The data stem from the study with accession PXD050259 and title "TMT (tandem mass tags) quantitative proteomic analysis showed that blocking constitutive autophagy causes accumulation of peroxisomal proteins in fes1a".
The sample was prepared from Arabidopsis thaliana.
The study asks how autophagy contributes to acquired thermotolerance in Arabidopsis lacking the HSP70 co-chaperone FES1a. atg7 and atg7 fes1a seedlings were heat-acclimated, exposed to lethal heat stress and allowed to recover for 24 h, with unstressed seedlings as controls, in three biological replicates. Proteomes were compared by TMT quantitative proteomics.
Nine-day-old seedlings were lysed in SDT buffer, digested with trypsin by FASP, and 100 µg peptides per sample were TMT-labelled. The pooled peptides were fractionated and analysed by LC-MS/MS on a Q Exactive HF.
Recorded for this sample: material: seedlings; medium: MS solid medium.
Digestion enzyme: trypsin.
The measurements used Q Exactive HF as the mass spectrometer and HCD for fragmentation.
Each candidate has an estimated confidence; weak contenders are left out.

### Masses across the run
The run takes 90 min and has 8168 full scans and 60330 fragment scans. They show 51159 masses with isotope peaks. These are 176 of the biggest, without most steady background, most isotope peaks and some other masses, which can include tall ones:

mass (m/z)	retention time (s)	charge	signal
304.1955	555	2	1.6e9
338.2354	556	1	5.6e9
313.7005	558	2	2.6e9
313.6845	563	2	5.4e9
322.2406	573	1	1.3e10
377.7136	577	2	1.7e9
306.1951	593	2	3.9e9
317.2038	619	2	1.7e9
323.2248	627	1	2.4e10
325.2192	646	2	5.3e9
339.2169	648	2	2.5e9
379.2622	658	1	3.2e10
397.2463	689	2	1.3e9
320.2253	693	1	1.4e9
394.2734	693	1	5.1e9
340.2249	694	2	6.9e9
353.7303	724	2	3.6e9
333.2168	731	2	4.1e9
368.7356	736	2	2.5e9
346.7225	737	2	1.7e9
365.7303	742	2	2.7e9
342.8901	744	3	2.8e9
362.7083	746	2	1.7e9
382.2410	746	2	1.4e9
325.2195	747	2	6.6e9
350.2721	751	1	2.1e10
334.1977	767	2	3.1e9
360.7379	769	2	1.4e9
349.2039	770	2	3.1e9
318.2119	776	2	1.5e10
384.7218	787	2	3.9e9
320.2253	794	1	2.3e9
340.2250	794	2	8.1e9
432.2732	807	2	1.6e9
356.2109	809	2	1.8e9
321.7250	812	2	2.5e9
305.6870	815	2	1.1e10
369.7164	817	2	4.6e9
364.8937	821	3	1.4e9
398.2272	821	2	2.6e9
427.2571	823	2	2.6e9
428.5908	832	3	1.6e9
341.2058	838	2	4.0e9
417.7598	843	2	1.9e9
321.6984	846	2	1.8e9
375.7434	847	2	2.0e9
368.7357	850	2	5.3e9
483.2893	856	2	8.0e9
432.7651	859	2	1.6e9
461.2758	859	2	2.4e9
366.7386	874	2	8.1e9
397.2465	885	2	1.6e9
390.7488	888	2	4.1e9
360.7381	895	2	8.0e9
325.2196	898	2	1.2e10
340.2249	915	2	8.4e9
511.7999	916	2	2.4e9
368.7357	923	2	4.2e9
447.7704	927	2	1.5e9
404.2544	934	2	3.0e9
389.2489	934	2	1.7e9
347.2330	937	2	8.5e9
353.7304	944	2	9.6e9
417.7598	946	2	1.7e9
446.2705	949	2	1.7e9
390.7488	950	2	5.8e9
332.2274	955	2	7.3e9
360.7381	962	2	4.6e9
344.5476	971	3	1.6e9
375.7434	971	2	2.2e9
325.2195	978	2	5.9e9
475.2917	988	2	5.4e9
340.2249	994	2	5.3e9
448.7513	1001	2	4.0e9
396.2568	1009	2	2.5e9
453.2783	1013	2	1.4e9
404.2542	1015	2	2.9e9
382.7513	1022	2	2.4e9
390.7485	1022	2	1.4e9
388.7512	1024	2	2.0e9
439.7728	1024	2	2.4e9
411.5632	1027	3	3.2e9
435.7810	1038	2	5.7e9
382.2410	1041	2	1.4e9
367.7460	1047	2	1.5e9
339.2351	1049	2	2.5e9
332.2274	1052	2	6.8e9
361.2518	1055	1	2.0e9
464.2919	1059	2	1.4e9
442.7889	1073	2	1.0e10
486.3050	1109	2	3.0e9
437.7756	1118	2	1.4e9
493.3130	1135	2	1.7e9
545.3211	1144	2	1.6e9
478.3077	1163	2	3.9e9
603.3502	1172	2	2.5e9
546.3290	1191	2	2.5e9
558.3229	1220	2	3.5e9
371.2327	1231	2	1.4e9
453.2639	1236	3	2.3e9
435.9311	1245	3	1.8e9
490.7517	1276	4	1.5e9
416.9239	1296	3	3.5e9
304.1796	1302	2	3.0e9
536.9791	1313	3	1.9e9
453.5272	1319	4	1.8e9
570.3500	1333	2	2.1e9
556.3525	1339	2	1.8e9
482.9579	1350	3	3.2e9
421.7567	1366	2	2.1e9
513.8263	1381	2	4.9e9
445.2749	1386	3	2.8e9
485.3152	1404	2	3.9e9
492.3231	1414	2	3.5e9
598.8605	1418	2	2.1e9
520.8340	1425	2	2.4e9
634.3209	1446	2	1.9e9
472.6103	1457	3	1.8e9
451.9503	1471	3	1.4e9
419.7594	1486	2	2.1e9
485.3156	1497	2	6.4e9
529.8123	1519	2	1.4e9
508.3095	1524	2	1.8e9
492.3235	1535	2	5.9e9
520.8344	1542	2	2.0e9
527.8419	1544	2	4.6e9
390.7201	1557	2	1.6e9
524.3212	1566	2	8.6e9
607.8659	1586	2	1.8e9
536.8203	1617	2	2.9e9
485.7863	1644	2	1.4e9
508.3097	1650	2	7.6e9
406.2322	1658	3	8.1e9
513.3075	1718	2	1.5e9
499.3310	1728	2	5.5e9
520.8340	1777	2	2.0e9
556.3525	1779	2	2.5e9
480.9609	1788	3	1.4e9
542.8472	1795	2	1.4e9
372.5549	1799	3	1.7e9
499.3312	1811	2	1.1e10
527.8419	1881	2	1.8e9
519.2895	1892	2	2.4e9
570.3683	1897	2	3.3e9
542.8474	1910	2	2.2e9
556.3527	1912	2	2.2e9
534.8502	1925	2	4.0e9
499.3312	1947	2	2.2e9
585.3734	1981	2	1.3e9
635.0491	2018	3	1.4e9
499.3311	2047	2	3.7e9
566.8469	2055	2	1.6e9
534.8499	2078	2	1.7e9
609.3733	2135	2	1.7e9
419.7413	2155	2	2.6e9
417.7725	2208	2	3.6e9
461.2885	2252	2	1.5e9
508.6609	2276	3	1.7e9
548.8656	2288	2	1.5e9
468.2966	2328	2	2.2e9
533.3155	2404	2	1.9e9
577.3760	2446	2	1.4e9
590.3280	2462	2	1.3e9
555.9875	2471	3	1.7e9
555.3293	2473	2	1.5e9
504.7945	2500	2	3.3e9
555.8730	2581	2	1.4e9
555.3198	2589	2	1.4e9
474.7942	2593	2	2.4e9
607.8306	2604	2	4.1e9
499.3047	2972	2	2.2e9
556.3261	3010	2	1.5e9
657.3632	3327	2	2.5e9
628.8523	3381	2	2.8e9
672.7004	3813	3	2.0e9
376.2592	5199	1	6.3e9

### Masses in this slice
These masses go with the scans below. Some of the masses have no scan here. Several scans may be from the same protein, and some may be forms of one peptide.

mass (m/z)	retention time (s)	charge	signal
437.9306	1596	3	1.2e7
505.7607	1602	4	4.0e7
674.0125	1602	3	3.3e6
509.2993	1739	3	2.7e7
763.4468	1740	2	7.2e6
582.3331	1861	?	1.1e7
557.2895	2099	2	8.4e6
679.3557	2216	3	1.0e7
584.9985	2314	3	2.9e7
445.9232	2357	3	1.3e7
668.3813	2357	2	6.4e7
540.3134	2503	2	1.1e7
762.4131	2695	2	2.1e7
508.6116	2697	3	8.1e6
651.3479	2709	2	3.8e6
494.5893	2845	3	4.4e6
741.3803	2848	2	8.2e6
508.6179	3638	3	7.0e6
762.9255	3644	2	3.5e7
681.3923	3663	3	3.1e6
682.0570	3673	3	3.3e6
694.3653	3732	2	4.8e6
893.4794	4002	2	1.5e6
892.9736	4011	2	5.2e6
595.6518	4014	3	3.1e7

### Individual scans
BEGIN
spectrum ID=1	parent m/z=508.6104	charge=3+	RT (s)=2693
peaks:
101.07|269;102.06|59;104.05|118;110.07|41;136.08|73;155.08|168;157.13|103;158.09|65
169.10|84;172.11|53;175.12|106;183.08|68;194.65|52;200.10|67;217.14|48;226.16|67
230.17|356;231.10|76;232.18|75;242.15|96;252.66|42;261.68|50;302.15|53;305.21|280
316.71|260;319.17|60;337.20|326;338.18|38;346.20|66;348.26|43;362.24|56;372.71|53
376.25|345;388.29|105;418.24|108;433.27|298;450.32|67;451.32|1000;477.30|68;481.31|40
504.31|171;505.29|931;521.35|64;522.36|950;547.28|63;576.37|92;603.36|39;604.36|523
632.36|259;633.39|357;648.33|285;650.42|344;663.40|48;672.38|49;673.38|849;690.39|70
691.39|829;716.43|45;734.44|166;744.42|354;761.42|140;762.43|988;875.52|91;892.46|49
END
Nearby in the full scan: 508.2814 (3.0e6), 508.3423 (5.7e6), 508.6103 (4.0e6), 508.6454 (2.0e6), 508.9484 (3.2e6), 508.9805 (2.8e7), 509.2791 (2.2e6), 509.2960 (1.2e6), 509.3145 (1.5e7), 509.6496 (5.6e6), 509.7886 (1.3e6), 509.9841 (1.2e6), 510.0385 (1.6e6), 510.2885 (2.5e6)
Best match: (tmtpro)-QAQMITEVSGR [0.99]
From: V-type proton ATPase subunit a3 (VHA-a3, Q8W4S4)
Ions assigned: {"433.27": "b1", "648.33": "y6", "305.21": "tag ion", "101.07": "Q immonium", "632.36": "b3", "504.31": "b2", "761.42": "y7", "104.05": "M immonium", "418.24": "y4", "175.12": "y1", "158.09": "y1-17", "547.28": "y5", "319.17": "y3", "102.06": "E immonium", "302.15": "y3-17", "892.46": "y8"}
Probably mixed in: (tmtpro)-AEVSAIQAK(tmtpro) [z=3] - y1 451.32, b2 505.29, y2 522.36, b3 604.36, y3 650.42, b4 691.39, b5 762.43, b6 875.52

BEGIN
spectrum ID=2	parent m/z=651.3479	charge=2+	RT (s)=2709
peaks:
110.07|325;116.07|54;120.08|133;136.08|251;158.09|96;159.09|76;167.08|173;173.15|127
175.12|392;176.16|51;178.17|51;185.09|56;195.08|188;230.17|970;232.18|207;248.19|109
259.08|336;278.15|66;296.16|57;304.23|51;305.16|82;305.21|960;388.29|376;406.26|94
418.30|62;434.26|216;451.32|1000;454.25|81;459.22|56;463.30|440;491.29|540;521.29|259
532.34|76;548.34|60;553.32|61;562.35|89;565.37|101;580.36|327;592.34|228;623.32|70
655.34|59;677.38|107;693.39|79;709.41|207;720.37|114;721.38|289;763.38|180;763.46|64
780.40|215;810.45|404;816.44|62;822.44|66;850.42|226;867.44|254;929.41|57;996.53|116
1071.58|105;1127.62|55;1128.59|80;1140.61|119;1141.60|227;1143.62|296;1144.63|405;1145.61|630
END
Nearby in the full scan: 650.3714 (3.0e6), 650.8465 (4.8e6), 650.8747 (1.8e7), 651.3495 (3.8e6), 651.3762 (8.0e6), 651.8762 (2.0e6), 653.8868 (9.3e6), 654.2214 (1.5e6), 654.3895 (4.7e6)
Best match: (tmtpro)-ESPPTYFR selected as M+1 [0.95]
From: V-type proton ATPase subunit a3 (VHA-a3, Q8W4S4) (or a close relative)
Ions assigned: {"305.21": "tag ion", "175.12": "y1", "521.29": "b2", "867.44": "y7", "136.08": "Y immonium", "434.26": "b1", "780.40": "y6", "763.38": "y6-17", "120.08": "F immonium", "158.09": "y1-17", "406.26": "a1", "305.16": "y2-17", "816.44": "b5"}

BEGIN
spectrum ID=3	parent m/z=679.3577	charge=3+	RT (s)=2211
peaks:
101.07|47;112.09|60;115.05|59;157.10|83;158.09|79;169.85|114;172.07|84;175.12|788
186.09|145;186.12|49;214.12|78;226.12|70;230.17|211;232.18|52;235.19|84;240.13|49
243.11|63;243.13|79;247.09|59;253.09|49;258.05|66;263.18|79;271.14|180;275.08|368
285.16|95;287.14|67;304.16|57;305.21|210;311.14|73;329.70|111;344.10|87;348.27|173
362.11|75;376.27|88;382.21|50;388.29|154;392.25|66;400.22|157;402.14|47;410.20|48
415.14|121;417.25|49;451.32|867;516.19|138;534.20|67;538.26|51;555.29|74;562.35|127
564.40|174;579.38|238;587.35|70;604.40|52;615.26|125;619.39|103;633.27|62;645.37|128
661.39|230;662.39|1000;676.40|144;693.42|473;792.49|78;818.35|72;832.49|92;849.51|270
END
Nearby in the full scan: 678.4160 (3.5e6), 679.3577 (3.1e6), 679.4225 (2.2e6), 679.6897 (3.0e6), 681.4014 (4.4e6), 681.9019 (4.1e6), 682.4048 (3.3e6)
Best match: NC(cam)SATVGQVGNVGVNQK(tmtpro) [0.99]
From: Large ribosomal subunit protein uL2cz/uL2cy (rpl2-A, P56791)
Ions assigned: {"451.32": "y1", "693.42": "y3", "275.08": "b2", "849.51": "y5", "579.38": "y2", "305.21": "tag ion", "271.14": "internal-VGN", "676.40": "y3-17", "516.19": "b5-18", "562.35": "y2-17", "615.26": "b6-18", "415.14": "b4-18", "285.16": "internal-VGQ", "832.49": "y5-17", "344.10": "b3-18", "792.49": "y4", "362.11": "b3", "818.35": "b8", "534.20": "b5", "258.05": "b2-17", "633.27": "b6", "247.09": "a2", "101.07": "Q immonium"}

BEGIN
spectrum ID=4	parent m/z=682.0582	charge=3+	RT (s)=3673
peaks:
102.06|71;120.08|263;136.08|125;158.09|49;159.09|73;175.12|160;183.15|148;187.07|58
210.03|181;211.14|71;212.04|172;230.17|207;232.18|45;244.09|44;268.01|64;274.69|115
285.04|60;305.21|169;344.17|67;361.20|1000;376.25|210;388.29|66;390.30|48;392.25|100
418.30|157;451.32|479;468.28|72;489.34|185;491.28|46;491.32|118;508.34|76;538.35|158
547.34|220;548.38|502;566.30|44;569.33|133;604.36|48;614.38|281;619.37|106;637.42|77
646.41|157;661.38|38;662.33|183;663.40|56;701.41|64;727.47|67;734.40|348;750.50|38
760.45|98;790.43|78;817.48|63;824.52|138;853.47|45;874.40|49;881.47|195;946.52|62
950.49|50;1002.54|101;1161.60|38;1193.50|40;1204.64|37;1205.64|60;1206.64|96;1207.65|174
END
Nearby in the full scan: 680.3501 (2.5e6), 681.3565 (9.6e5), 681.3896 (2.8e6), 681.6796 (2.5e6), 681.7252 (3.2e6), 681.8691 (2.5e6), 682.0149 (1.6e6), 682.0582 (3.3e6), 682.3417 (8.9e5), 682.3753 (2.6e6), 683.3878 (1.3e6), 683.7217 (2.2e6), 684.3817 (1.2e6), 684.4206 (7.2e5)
Best match: (tmtpro)-IEVNGENASPLYK(tmtpro) selected as M+2 [0.99]
From: Probable glutathione peroxidase 8 (GPX8, Q8LBU2)
Ions assigned: {"451.32": "y1", "614.38": "y2", "547.34": "b2", "305.21": "tag ion", "646.41": "b3", "418.30": "b1", "824.52": "y4", "136.08": "Y immonium", "760.45": "b4", "102.06": "E immonium", "727.47": "y3", "817.48": "b5", "946.52": "b6", "390.30": "a1"}

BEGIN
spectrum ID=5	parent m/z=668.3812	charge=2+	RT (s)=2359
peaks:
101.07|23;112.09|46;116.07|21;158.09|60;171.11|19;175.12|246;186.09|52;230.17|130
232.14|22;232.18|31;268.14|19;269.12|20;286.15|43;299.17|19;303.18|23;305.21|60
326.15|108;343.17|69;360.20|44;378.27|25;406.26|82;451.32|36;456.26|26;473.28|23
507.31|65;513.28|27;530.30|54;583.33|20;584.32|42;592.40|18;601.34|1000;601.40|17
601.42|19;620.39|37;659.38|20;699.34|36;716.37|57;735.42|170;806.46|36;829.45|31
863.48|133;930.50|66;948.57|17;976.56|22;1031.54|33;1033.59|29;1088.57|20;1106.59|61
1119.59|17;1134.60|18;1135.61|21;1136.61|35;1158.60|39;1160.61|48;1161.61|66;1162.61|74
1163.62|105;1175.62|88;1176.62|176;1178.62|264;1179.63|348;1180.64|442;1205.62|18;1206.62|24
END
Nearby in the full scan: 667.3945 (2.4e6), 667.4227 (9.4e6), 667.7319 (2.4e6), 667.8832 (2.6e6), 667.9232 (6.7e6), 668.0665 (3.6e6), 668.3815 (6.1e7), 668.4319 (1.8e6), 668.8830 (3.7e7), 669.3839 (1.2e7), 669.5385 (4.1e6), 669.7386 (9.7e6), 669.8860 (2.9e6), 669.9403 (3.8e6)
Best match: (tmtpro)-TTIDAGLGQR [0.99]
From: V-type proton ATPase subunit a3 (VHA-a3, Q8W4S4)
Ions assigned: {"601.34": "y6", "175.12": "y1", "735.42": "b4", "863.48": "b6", "406.26": "b1", "343.17": "y3-17", "930.50": "y9", "507.31": "b2", "305.21": "tag ion", "158.09": "y1-17", "716.37": "y7", "530.30": "y5", "186.09": "internal-GQ", "112.09": "R-17 immonium", "360.20": "y3", "286.15": "y2-17", "584.32": "y6-17", "620.39": "b3", "806.46": "b5", "699.34": "y7-17", "829.45": "y8", "1033.59": "b8", "513.28": "y5-17", "456.26": "y4-17", "378.27": "a1", "473.28": "y4", "101.07": "Q immonium", "303.18": "y2", "976.56": "b7", "659.38": "precursor-18^2", "171.11": "internal-GL", "299.17": "internal-LGQ", "592.40": "a3", "948.57": "a7"}

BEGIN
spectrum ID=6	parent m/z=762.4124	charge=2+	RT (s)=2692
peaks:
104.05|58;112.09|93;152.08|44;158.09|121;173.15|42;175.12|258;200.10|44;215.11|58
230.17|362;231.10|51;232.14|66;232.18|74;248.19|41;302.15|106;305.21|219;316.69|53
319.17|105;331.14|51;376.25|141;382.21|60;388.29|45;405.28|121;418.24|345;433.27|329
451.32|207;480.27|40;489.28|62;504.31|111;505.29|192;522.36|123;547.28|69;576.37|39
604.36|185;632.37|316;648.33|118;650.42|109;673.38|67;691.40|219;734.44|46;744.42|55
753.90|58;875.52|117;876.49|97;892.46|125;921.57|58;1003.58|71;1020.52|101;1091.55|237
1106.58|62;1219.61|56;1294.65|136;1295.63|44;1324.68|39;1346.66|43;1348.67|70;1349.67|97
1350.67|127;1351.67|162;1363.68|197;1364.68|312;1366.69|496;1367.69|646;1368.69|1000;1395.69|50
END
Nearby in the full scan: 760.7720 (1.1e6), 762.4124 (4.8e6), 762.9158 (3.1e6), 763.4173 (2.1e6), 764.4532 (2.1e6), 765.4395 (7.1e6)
The same neutral mass as scan 1, at another charge and at about the same time. Shared peaks include scan 1's b2, b3, y1, y3, y4, y5, y6 and y8.
Best match: (tmtpro)-QAQMITEVSGR [0.99]
From: V-type proton ATPase subunit a3 (VHA-a3, Q8W4S4)
Ions assigned: {"418.24": "y4", "433.27": "b1", "632.37": "b3", "175.12": "y1", "1091.55": "y10", "305.21": "tag ion", "892.46": "y8", "405.28": "a1", "158.09": "y1-17", "648.33": "y6", "504.31": "b2", "302.15": "y3-17", "319.17": "y3", "1020.52": "y9", "876.49": "b5", "112.09": "R-17 immonium", "547.28": "y5", "232.14": "y2", "1106.58": "b7", "753.90": "precursor-17^2", "104.05": "M immonium", "215.11": "y2-17", "331.14": "internal-AQM"}
Probably mixed in: (tmtpro)-AEVSAIQAK(tmtpro) [z=2] - y1 451.32, b2 505.29, y2 522.36, b3 604.36, y3 650.42, b4 691.40, b6 875.52, y6 921.57

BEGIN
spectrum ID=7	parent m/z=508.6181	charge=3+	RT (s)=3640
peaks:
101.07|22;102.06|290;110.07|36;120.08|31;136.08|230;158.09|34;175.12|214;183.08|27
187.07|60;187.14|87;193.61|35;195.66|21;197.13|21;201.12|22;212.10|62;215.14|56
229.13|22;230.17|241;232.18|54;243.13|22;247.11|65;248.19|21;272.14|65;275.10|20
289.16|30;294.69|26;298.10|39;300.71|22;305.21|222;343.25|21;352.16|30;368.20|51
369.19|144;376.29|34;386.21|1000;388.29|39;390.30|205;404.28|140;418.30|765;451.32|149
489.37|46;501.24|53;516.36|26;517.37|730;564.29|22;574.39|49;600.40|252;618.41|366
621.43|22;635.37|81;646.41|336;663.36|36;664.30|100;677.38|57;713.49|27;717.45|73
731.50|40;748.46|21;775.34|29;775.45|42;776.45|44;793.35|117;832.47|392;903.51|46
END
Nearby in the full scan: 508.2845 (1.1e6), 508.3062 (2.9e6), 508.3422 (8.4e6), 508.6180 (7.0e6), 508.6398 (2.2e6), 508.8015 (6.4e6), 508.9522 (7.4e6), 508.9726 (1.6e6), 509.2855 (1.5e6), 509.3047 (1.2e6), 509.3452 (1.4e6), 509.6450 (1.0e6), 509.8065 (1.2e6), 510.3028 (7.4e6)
Best match: (tmtpro)-IVTIEYDPNR [0.99]
From: Large ribosomal subunit protein uL2cz/uL2cy (rpl2-A, P56791)
Ions assigned: {"386.21": "y3", "418.30": "b1", "517.37": "b2", "618.41": "b3", "102.06": "E immonium", "600.40": "b3-18", "136.08": "Y immonium", "305.21": "tag ion", "175.12": "y1", "390.30": "a1", "369.19": "y3-17", "793.35": "y6", "664.30": "y5", "187.14": "internal-TI-28", "272.14": "y2-17", "212.10": "internal-PN", "215.14": "internal-TI", "501.24": "y4", "368.20": "y3-18", "489.37": "a2", "731.50": "b4", "193.61": "y3^2", "158.09": "y1-17", "289.16": "y2", "775.34": "y6-18", "713.49": "b4-18", "201.12": "internal-VT", "243.13": "internal-IE", "197.13": "internal-TI-18"}

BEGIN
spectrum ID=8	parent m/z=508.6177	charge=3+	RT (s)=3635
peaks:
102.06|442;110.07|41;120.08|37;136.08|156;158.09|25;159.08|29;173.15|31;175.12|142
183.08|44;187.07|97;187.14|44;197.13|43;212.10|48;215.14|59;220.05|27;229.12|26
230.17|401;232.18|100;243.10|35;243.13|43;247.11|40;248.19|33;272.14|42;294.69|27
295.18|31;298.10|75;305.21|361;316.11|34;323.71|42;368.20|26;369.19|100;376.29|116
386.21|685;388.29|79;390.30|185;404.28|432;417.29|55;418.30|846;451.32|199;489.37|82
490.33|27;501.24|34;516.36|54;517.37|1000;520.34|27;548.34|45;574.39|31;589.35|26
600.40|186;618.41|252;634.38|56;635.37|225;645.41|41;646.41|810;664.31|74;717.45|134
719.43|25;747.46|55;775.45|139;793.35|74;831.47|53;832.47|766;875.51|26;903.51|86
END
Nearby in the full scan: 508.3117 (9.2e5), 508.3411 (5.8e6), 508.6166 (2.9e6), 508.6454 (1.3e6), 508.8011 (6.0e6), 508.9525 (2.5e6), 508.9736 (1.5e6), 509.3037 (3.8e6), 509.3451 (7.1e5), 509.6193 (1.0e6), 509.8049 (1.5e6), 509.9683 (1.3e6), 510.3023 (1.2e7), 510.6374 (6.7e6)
Same precursor as scan 7 and at about the same time. Shared peaks include scan 7's b1, b2, b3, y1, y3, y4, y5 and y6.
Best match: (tmtpro)-IVTIEYDPNR [0.99]
From: Large ribosomal subunit protein uL2cz/uL2cy (rpl2-A, P56791)
Ions assigned: {"517.37": "b2", "418.30": "b1", "386.21": "y3", "102.06": "E immonium", "305.21": "tag ion", "618.41": "b3", "600.40": "b3-18", "390.30": "a1", "136.08": "Y immonium", "175.12": "y1", "369.19": "y3-17", "489.37": "a2", "793.35": "y6", "664.31": "y5", "215.14": "internal-TI", "212.10": "internal-PN", "187.14": "internal-TI-28", "197.13": "internal-TI-18", "243.13": "internal-IE", "272.14": "y2-17", "501.24": "y4", "368.20": "y3-18", "158.09": "y1-17"}

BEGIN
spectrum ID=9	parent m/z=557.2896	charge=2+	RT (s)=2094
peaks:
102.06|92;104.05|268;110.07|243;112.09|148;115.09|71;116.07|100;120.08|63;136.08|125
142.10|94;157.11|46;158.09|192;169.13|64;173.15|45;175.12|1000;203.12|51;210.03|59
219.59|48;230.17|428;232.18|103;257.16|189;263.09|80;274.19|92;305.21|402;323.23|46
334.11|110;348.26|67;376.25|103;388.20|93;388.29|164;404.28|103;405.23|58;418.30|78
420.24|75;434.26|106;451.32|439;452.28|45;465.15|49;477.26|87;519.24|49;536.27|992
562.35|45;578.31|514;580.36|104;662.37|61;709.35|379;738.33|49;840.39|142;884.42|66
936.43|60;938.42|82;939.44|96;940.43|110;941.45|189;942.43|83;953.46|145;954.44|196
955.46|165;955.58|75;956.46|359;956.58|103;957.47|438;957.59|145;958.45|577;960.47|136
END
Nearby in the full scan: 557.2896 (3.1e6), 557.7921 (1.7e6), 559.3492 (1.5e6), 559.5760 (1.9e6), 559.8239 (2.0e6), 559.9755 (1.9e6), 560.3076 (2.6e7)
Best match: (tmtpro)-ASDMMVR [0.99]
From: Protein SIEVE ELEMENT OCCLUSION A (SEOA, Q93XX2)
Ions assigned: {"175.12": "y1", "536.27": "y4", "578.31": "b3", "305.21": "tag ion", "709.35": "b4", "104.05": "M immonium", "158.09": "y1-17", "257.16": "y2-17", "112.09": "R-17 immonium", "840.39": "b5", "334.11": "internal-SDM", "376.25": "b1", "388.20": "y3-17", "274.19": "y2", "348.26": "a1", "405.23": "y3", "465.15": "internal-SDMM", "738.33": "y6", "519.24": "y4-17", "157.11": "y1-18"}

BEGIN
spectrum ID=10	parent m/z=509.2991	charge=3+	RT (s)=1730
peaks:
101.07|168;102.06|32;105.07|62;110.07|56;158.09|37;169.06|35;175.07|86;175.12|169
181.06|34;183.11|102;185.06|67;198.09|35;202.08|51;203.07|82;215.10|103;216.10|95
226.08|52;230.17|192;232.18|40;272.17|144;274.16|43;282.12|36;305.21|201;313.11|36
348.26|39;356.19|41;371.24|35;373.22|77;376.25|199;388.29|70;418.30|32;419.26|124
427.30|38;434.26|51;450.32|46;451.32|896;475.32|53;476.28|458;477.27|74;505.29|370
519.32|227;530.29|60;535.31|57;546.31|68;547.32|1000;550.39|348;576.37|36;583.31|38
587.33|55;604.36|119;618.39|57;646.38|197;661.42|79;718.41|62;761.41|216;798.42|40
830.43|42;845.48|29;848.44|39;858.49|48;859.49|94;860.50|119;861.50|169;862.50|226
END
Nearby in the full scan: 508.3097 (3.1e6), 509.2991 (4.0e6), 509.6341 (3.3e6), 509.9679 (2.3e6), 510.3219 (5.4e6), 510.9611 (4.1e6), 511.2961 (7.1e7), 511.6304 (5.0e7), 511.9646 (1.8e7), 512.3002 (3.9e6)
Best match: (tmtpro)-NGAVDSQVK(tmtpro) [0.99]
From: Large ribosomal subunit protein uL2cz/uL2cy (rpl2-A, P56791)
Ions assigned: {"547.32": "b3", "451.32": "y1", "476.28": "b2", "550.39": "y2", "519.32": "a3", "862.50": "y5-18", "761.41": "b5", "305.21": "tag ion", "646.38": "b4", "101.07": "Q immonium", "419.26": "b1", "215.10": "internal-VD", "216.10": "internal-SQ", "175.07": "internal-DS-28", "203.07": "internal-DS", "661.42": "y3-17", "185.06": "internal-DS-18", "530.29": "b3-17", "618.39": "a4", "830.43": "b6-18", "848.44": "b6", "198.09": "internal-SQ-18"}

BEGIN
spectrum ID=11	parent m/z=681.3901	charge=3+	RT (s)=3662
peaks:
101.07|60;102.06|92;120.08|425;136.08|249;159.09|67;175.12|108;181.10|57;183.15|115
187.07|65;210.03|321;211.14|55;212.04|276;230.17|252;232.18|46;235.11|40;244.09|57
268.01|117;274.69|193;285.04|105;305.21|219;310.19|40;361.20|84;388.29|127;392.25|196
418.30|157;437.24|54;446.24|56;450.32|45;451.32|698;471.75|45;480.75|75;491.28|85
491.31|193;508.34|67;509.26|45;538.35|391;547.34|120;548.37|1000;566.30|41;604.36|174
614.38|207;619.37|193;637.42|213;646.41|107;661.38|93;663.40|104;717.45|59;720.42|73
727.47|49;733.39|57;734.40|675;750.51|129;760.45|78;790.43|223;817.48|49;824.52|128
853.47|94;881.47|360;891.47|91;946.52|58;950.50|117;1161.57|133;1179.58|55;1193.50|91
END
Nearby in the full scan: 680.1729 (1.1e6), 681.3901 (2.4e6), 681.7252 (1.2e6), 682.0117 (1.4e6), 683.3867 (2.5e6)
Best match: (tmtpro)-IEVNGENASPLYK(tmtpro) [0.90]
From: Probable glutathione peroxidase 8 (GPX8, Q8LBU2)
Ions assigned: {"451.32": "y1", "136.08": "Y immonium", "305.21": "tag ion", "614.38": "y2", "418.30": "b1", "824.52": "y4", "547.34": "b2", "646.41": "b3", "102.06": "E immonium", "760.45": "b4", "946.52": "b6", "727.47": "y3", "817.48": "b5"}

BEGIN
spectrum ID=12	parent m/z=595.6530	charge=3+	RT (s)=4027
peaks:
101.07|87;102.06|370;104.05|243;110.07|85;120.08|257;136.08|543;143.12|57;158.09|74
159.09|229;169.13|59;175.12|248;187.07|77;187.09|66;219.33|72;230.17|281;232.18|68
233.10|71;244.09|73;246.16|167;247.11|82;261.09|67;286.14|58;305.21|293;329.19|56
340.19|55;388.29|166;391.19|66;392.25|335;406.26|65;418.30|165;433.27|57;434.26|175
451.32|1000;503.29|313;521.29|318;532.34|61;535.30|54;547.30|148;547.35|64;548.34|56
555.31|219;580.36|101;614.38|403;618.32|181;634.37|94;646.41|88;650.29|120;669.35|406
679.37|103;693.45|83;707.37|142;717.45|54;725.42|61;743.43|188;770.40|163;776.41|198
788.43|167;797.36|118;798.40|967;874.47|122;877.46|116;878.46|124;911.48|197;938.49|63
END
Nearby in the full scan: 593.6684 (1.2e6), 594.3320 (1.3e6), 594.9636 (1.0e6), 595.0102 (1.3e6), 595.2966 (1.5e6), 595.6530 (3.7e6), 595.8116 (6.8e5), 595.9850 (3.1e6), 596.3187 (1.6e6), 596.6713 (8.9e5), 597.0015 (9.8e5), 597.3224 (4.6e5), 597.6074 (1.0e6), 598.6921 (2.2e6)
Best match: (tmtpro)-SYNELMEYK(tmtpro) [0.99]
From: V-type proton ATPase subunit a3 (VHA-a3, Q8W4S4)
Ions assigned: {"451.32": "y1", "798.40": "b4", "136.08": "Y immonium", "669.35": "b3", "614.38": "y2", "102.06": "E immonium", "392.25": "b1", "305.21": "tag ion", "104.05": "M immonium", "555.31": "b2", "911.48": "b5", "743.43": "y3", "770.40": "a4", "874.47": "y4", "244.09": "internal-NE", "233.10": "internal-ME-28", "261.09": "internal-ME", "725.42": "y3-18"}

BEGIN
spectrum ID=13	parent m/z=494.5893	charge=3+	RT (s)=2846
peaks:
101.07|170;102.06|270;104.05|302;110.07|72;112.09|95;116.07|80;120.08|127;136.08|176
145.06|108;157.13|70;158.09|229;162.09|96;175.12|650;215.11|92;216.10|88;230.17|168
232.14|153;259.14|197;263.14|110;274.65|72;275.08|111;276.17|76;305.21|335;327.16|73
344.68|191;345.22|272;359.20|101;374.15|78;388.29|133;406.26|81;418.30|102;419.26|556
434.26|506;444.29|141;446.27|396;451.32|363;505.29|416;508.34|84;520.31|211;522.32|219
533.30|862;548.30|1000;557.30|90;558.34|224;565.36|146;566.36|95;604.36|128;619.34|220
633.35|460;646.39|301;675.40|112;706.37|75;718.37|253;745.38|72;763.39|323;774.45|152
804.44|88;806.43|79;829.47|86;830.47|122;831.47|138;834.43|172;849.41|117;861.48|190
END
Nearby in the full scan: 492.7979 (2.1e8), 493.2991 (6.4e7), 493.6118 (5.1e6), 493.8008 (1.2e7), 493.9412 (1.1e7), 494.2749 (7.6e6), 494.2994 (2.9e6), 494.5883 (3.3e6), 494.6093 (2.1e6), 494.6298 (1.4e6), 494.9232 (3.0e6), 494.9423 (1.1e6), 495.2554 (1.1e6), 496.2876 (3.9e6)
Best match: (tmtpro)-EAQMC(cam)NVLGR [0.99]
From: Transmembrane 9 superfamily member 9 (TMN9, Q9C5N2)
Ions assigned: {"175.12": "y1", "434.26": "b1", "633.35": "b3", "505.29": "b2", "305.21": "tag ion", "104.05": "M immonium", "345.22": "y3", "102.06": "E immonium", "718.37": "y6", "158.09": "y1-17", "558.34": "y5", "101.07": "Q immonium", "232.14": "y2", "444.29": "y4", "849.41": "y7", "112.09": "R-17 immonium", "215.11": "y2-17", "406.26": "a1", "374.15": "internal-C(cam)NV"}

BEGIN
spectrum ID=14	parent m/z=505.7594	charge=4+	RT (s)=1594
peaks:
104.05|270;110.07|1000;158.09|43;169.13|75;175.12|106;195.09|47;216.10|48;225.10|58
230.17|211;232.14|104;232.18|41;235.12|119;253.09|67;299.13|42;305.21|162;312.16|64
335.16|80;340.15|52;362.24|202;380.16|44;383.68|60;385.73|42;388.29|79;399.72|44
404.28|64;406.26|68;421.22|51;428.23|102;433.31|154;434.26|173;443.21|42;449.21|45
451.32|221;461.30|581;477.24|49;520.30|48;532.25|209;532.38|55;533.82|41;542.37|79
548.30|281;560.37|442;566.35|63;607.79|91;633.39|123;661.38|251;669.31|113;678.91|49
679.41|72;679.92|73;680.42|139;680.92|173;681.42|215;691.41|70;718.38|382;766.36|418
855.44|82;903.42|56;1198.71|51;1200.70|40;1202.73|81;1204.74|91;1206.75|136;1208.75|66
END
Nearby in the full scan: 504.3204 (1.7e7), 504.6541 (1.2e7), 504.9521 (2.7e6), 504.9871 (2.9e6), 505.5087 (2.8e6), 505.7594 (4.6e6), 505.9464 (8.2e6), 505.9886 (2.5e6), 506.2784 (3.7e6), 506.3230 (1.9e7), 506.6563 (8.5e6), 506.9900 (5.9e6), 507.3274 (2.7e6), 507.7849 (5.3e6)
Best match: (tmtpro)-GVVMNPVDHPHGGGEGR selected as M+1 [0.95]
From: Large ribosomal subunit protein uL2cz/uL2cy (rpl2-A, P56791)
Ions assigned: {"110.07": "H immonium", "461.30": "b2", "560.37": "b3", "766.36": "y8", "104.05": "M immonium", "532.25": "y6", "362.24": "b1", "305.21": "tag ion", "433.31": "a2", "235.12": "internal-HP", "669.31": "y7", "175.12": "y1", "232.14": "y2", "607.79": "y12^2", "335.16": "y7^2", "691.41": "b4", "253.09": "internal-DH", "312.16": "internal-PVD", "383.68": "y8^2", "225.10": "internal-DH-28", "903.42": "y9", "532.38": "a3", "340.15": "y10^3", "195.09": "internal-HG", "449.21": "internal-PVDH", "158.09": "y1-17", "443.21": "y9-18^2"}

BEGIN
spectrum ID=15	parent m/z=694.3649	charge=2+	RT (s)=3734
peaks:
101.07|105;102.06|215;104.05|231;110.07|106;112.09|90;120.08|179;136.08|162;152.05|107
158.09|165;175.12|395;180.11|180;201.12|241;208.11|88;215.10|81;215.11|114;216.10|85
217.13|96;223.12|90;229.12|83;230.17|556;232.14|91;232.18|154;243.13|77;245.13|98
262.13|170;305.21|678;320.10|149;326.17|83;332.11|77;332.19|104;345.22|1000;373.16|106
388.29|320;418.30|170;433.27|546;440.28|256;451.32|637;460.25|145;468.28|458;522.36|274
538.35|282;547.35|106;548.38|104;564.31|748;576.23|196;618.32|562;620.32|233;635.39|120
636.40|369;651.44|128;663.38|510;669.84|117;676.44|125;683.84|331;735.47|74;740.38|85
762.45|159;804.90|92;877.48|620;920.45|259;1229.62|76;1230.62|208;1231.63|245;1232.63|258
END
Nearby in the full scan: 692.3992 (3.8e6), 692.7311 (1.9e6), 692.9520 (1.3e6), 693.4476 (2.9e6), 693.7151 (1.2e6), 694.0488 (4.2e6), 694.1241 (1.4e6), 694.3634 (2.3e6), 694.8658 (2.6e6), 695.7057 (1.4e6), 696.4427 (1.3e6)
Best match: (tmtpro)-YPFSEDLGR [0.99]
From: V-type proton ATPase subunit a3 (VHA-a3, Q8W4S4)
Ions assigned: {"345.22": "y3", "305.21": "tag ion", "468.28": "b1", "175.12": "y1", "920.45": "y8", "440.28": "a1", "102.06": "E immonium", "576.23": "internal-PFSED", "120.08": "F immonium", "158.09": "y1-17", "136.08": "Y immonium", "460.25": "y4", "215.11": "y2-17", "232.14": "y2", "112.09": "R-17 immonium", "332.11": "internal-SED"}

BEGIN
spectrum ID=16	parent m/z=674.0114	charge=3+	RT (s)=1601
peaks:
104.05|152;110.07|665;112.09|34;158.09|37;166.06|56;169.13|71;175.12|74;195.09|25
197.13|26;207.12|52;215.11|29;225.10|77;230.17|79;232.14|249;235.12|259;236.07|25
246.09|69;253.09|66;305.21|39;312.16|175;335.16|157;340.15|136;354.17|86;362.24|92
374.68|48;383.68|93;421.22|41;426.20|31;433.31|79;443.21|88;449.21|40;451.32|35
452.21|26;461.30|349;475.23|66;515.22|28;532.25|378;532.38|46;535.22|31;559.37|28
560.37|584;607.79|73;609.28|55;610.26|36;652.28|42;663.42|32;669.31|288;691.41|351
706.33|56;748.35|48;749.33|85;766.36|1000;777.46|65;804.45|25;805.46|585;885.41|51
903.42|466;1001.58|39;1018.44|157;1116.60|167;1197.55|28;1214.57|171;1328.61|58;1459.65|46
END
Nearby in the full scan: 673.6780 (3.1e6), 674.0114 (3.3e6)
Best match: (tmtpro)-GVVMNPVDHPHGGGEGR selected as M+1 [0.99]
From: Large ribosomal subunit protein uL2cz/uL2cy (rpl2-A, P56791)
Ions assigned: {"766.36": "y8", "110.07": "H immonium", "805.46": "b5", "560.37": "b3", "903.42": "y9", "532.25": "y6", "691.41": "b4", "461.30": "b2", "669.31": "y7", "235.12": "internal-HP", "232.14": "y2", "312.16": "internal-PVD", "1214.57": "y12", "1116.60": "b8", "1018.44": "y10", "335.16": "y7^2", "104.05": "M immonium", "383.68": "y8^2", "362.24": "b1", "443.21": "y9-18^2", "749.33": "y8-17", "433.31": "a2", "225.10": "internal-DH-28", "175.12": "y1", "607.79": "y12^2", "169.13": "internal-PV-28", "246.09": "internal-MN", "253.09": "internal-DH", "475.23": "y5", "777.46": "a5", "1328.61": "y13", "207.12": "internal-HP-28", "885.41": "y9-18", "374.68": "y8-18^2", "748.35": "y8-18", "1459.65": "y14", "532.38": "a3", "652.28": "y7-17", "449.21": "internal-PVDH", "305.21": "tag ion", "1001.58": "b7", "158.09": "y1-17", "112.09": "R-17 immonium", "663.42": "a4", "426.20": "internal-NPVD", "535.22": "internal-PHGGGE", "215.11": "y2-17", "1197.55": "y12-17", "515.22": "y6-17", "197.13": "internal-PV", "452.21": "y9^2", "195.09": "internal-HG"}

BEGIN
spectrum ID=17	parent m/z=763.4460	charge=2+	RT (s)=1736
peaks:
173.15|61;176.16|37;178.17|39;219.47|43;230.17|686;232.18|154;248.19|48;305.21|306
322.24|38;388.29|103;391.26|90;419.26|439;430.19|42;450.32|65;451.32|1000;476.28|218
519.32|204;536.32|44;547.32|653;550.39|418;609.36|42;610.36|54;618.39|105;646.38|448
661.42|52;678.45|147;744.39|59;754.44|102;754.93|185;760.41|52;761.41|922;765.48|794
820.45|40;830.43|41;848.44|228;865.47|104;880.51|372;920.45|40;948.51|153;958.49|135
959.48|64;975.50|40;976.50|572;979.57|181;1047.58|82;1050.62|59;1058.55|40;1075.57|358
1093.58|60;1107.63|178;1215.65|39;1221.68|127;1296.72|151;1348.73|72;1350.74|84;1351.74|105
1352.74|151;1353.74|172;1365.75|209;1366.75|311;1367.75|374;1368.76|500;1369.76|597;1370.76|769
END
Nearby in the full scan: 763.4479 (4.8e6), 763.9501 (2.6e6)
The same neutral mass as scan 10, at another charge and at about the same time. The peaks in common include scan 10's b1, b2, b3, b4, b5, b6, y1 and y2.
Best match: (tmtpro)-NGAVDSQVK(tmtpro) [0.99]
From: Large ribosomal subunit protein uL2cz/uL2cy (rpl2-A, P56791)
Ions assigned: {"451.32": "y1", "761.41": "b5", "765.48": "y4", "547.32": "b3", "976.50": "b7", "646.38": "b4", "419.26": "b1", "550.39": "y2", "880.51": "y5", "1075.57": "b8", "305.21": "tag ion", "848.44": "b6", "476.28": "b2", "519.32": "a3", "754.93": "precursor-17^2", "979.57": "y6", "1107.63": "y8", "948.51": "a7", "678.45": "y3", "958.49": "b7-18", "618.39": "a4", "754.44": "precursor-18^2", "391.26": "a1", "1047.58": "a8", "959.48": "b7-17", "744.39": "b5-17", "1050.62": "y7", "661.42": "y3-17", "430.19": "internal-VDSQ", "830.43": "b6-18", "1058.55": "b8-17", "820.45": "a6"}

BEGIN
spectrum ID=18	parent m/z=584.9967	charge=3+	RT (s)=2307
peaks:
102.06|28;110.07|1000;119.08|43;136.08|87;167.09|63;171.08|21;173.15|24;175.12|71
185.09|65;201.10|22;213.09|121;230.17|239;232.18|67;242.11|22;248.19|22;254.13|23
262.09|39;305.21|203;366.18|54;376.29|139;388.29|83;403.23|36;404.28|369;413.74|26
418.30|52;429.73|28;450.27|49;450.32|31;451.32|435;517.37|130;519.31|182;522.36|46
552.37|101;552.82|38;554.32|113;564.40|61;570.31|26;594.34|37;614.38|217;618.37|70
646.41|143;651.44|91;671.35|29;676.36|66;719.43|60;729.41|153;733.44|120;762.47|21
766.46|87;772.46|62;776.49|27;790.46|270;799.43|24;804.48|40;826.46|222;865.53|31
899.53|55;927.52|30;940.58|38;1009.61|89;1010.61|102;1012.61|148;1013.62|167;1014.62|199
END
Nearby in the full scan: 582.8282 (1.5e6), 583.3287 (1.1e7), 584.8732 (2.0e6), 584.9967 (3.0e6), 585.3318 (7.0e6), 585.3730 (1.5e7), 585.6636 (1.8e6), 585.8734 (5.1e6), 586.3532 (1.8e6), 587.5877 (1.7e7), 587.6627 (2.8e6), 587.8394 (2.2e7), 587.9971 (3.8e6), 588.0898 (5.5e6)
Best match: (tmtpro)-VIESGHPDYK(tmtpro) [0.99]
From: NADP-dependent alkenal double bond reductase P2 (P2, Q39173)
Ions assigned: {"110.07": "H immonium", "451.32": "y1", "404.28": "b1", "790.46": "b5", "826.46": "y4", "614.38": "y2", "305.21": "tag ion", "729.41": "y3", "646.41": "b3", "376.29": "a1", "517.37": "b2", "213.09": "internal-PD", "733.44": "b4", "136.08": "Y immonium", "185.09": "internal-PD-28", "772.46": "b5-18", "899.53": "a6", "927.52": "b6", "102.06": "E immonium", "413.74": "y4^2", "570.31": "b8^2", "762.47": "a5"}

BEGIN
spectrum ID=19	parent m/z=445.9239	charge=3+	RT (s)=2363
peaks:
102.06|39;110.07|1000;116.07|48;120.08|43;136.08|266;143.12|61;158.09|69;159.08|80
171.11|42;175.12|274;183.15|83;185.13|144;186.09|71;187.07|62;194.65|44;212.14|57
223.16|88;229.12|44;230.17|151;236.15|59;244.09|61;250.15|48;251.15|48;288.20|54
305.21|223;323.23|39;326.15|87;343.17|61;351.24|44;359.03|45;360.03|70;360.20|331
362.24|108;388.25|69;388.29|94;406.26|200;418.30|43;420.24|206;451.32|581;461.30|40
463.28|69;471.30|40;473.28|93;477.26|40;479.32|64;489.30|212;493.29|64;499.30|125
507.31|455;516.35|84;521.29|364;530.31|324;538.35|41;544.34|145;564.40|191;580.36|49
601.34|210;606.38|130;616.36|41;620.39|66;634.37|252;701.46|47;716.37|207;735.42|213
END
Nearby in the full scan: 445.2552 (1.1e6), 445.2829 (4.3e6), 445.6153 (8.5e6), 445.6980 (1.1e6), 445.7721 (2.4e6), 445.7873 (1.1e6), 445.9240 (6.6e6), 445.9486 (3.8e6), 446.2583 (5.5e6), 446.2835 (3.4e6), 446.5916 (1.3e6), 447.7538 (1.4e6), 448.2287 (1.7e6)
Same neutral mass as scan 5, in a different charge state and at about the same time. Recurring here: scan 5's b3, b4, y1, y3, y4, y5, y6 and y7.
Best match: (tmtpro)-TTIDAGLGQR [0.99]
From: V-type proton ATPase subunit a3 (VHA-a3, Q8W4S4)
Ions assigned: {"507.31": "b2", "360.20": "y3", "530.31": "y5", "175.12": "y1", "305.21": "tag ion", "735.42": "b4", "489.30": "b2-18", "601.34": "y6", "716.37": "y7", "406.26": "b1", "473.28": "y4", "158.09": "y1-17", "620.39": "b3", "479.32": "a2", "244.09": "internal-DAG", "343.17": "y3-17"}

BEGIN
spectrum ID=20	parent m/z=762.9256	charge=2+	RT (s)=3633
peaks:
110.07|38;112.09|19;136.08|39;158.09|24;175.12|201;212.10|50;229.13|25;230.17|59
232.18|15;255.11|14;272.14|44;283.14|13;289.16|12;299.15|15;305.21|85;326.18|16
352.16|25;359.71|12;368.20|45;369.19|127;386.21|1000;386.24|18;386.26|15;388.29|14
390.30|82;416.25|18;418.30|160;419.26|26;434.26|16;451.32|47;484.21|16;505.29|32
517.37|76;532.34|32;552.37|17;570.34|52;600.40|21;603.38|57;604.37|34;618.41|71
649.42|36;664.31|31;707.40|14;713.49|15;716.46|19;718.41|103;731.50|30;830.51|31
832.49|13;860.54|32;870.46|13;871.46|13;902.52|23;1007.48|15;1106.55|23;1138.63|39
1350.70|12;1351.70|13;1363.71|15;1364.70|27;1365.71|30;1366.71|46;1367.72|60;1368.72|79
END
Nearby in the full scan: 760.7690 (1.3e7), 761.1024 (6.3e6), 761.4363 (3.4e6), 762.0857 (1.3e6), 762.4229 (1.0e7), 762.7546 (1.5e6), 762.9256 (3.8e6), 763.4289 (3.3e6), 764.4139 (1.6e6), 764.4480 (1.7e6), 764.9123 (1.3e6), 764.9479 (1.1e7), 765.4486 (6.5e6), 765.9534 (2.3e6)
Best match: (tmtpro)-IVTIEYDPNR selected as M+1 [0.99]
From: Large ribosomal subunit protein uL2cz/uL2cy (rpl2-A, P56791)
Ions assigned: {"386.21": "y3", "175.12": "y1", "418.30": "b1", "369.19": "y3-17", "305.21": "tag ion", "390.30": "a1", "517.37": "b2", "618.41": "b3", "212.10": "internal-PN", "368.20": "y3-18", "272.14": "y2-17", "1138.63": "b7", "136.08": "Y immonium", "860.54": "b5", "664.31": "y5", "731.50": "b4", "158.09": "y1-17", "1106.55": "y9", "600.40": "b3-18", "112.09": "R-17 immonium", "484.21": "y4-17", "713.49": "b4-18", "1007.48": "y8", "289.16": "y2"}

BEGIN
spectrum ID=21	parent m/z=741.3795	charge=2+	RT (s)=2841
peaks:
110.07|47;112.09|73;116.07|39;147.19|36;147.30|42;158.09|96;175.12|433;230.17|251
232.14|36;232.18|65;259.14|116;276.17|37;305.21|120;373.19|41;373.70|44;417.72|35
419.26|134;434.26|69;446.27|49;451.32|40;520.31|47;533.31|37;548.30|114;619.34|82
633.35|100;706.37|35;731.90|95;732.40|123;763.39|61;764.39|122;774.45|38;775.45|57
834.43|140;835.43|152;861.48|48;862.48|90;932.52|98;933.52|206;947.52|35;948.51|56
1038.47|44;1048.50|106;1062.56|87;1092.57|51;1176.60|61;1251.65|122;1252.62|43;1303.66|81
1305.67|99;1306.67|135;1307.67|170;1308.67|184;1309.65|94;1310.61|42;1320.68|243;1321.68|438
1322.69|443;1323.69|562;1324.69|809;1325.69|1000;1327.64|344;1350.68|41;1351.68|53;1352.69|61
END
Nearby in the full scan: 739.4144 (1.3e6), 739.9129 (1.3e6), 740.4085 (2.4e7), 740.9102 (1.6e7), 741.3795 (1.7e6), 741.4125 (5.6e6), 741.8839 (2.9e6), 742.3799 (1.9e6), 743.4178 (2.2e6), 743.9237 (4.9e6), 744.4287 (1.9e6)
The same neutral mass as scan 13, at another charge and at about the same time. Shared peaks include scan 13's b1, b3, y1 and y2.
Best match: (tmtpro)-EAQMC(cam)NVLGR [0.90]
From: Transmembrane 9 superfamily member 9 (TMN9, Q9C5N2)
Ions assigned: {"175.12": "y1", "764.39": "b4", "305.21": "tag ion", "1048.50": "y9", "633.35": "b3", "158.09": "y1-17", "112.09": "R-17 immonium", "434.26": "b1", "1038.47": "b6", "232.14": "y2"}
Probably mixed in: (tmtpro)-NEASGALSGLTR [z=2] - y2 276.17, y4 446.27, y5 533.31, b2 548.30, b3 619.34, b4 706.37, b5 763.39, y8 774.45, b6 834.43, y9 861.48, y10 932.52, b7 947.52

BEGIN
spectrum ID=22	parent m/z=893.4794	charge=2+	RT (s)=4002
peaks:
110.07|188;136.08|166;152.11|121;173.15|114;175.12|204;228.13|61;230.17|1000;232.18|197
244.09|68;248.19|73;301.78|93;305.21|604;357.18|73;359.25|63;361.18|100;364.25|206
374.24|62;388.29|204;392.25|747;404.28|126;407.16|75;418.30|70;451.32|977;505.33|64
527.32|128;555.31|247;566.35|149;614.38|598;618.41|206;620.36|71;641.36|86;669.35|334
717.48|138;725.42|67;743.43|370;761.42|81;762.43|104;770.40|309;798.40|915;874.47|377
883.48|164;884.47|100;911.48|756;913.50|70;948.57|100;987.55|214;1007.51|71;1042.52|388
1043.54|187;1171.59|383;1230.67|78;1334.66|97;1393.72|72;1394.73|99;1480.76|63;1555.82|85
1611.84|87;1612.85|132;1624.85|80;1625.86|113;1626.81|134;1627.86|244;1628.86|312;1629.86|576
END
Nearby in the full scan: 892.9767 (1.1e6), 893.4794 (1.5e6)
Best match: (tmtpro)-SYNELMEYK(tmtpro) selected as M+1 [0.99]
From: V-type proton ATPase subunit a3 (VHA-a3, Q8W4S4)
Ions assigned: {"451.32": "y1", "798.40": "b4", "911.48": "b5", "392.25": "b1", "305.21": "tag ion", "614.38": "y2", "1042.52": "b6", "874.47": "y4", "743.43": "y3", "669.35": "b3", "770.40": "a4", "555.31": "b2", "987.55": "y5", "364.25": "a1", "136.08": "Y immonium", "883.48": "a5", "527.32": "a2", "641.36": "a3", "407.16": "internal-YNE", "357.18": "internal-NEL", "244.09": "internal-NE", "725.42": "y3-18"}

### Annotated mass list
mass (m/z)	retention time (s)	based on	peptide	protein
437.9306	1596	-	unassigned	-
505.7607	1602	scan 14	(tmtpro)-GVVMNPVDHPHGGGEGR selected as M+1	rpl2-A
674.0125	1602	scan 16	(tmtpro)-GVVMNPVDHPHGGGEGR selected as M+1	rpl2-A
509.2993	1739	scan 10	(tmtpro)-NGAVDSQVK(tmtpro)	rpl2-A
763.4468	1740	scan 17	(tmtpro)-NGAVDSQVK(tmtpro)	rpl2-A
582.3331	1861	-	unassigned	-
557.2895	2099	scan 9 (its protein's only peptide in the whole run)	(tmtpro)-ASDMMVR	SEOA (rests on one peptide)
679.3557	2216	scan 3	NC(cam)SATVGQVGNVGVNQK(tmtpro)	rpl2-A
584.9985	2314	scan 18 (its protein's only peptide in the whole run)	(tmtpro)-VIESGHPDYK(tmtpro)	P2 (rests on one peptide)
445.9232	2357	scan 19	(tmtpro)-TTIDAGLGQR	VHA-a3
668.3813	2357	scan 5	(tmtpro)-TTIDAGLGQR	VHA-a3
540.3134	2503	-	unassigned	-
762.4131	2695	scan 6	(tmtpro)-QAQMITEVSGR	VHA-a3
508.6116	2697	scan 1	(tmtpro)-QAQMITEVSGR	VHA-a3
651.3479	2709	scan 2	(tmtpro)-ESPPTYFR selected as M+1	VHA-a3 (or a close relative)
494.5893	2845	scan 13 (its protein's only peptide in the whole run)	(tmtpro)-EAQMC(cam)NVLGR	TMN9 (rests on one peptide)
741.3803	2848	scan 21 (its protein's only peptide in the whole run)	(tmtpro)-EAQMC(cam)NVLGR	TMN9 (rests on one peptide)
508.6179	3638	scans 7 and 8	(tmtpro)-IVTIEYDPNR	rpl2-A
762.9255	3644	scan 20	(tmtpro)-IVTIEYDPNR selected as M+1	rpl2-A
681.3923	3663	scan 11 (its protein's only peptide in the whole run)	(tmtpro)-IEVNGENASPLYK(tmtpro)	GPX8 (rests on one peptide)
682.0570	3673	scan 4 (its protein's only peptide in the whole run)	(tmtpro)-IEVNGENASPLYK(tmtpro) selected as M+2	GPX8 (rests on one peptide)
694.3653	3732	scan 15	(tmtpro)-YPFSEDLGR	VHA-a3
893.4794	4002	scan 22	(tmtpro)-SYNELMEYK(tmtpro) selected as M+1	VHA-a3
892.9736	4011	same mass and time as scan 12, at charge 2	(tmtpro)-SYNELMEYK(tmtpro)	VHA-a3
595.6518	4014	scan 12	(tmtpro)-SYNELMEYK(tmtpro)	VHA-a3

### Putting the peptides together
- Scans 1, 2, 5, 6, 12, 15, 19 and 22: 5 peptides of V-type proton ATPase subunit a3 (VHA-a3, Q8W4S4). These scans cover residues 130-138, 268-287, 293-302 and 382-389 of its 821 residues. 1 of the peptides could also come from a close relative.
- Scans 3, 7, 8, 10, 14, 16, 17 and 20: 4 peptides of Large ribosomal subunit protein uL2cz/uL2cy (rpl2-A, P56791). These scans cover residues 15-23, 76-85, 185-201 and 220-236 of its 274 residues.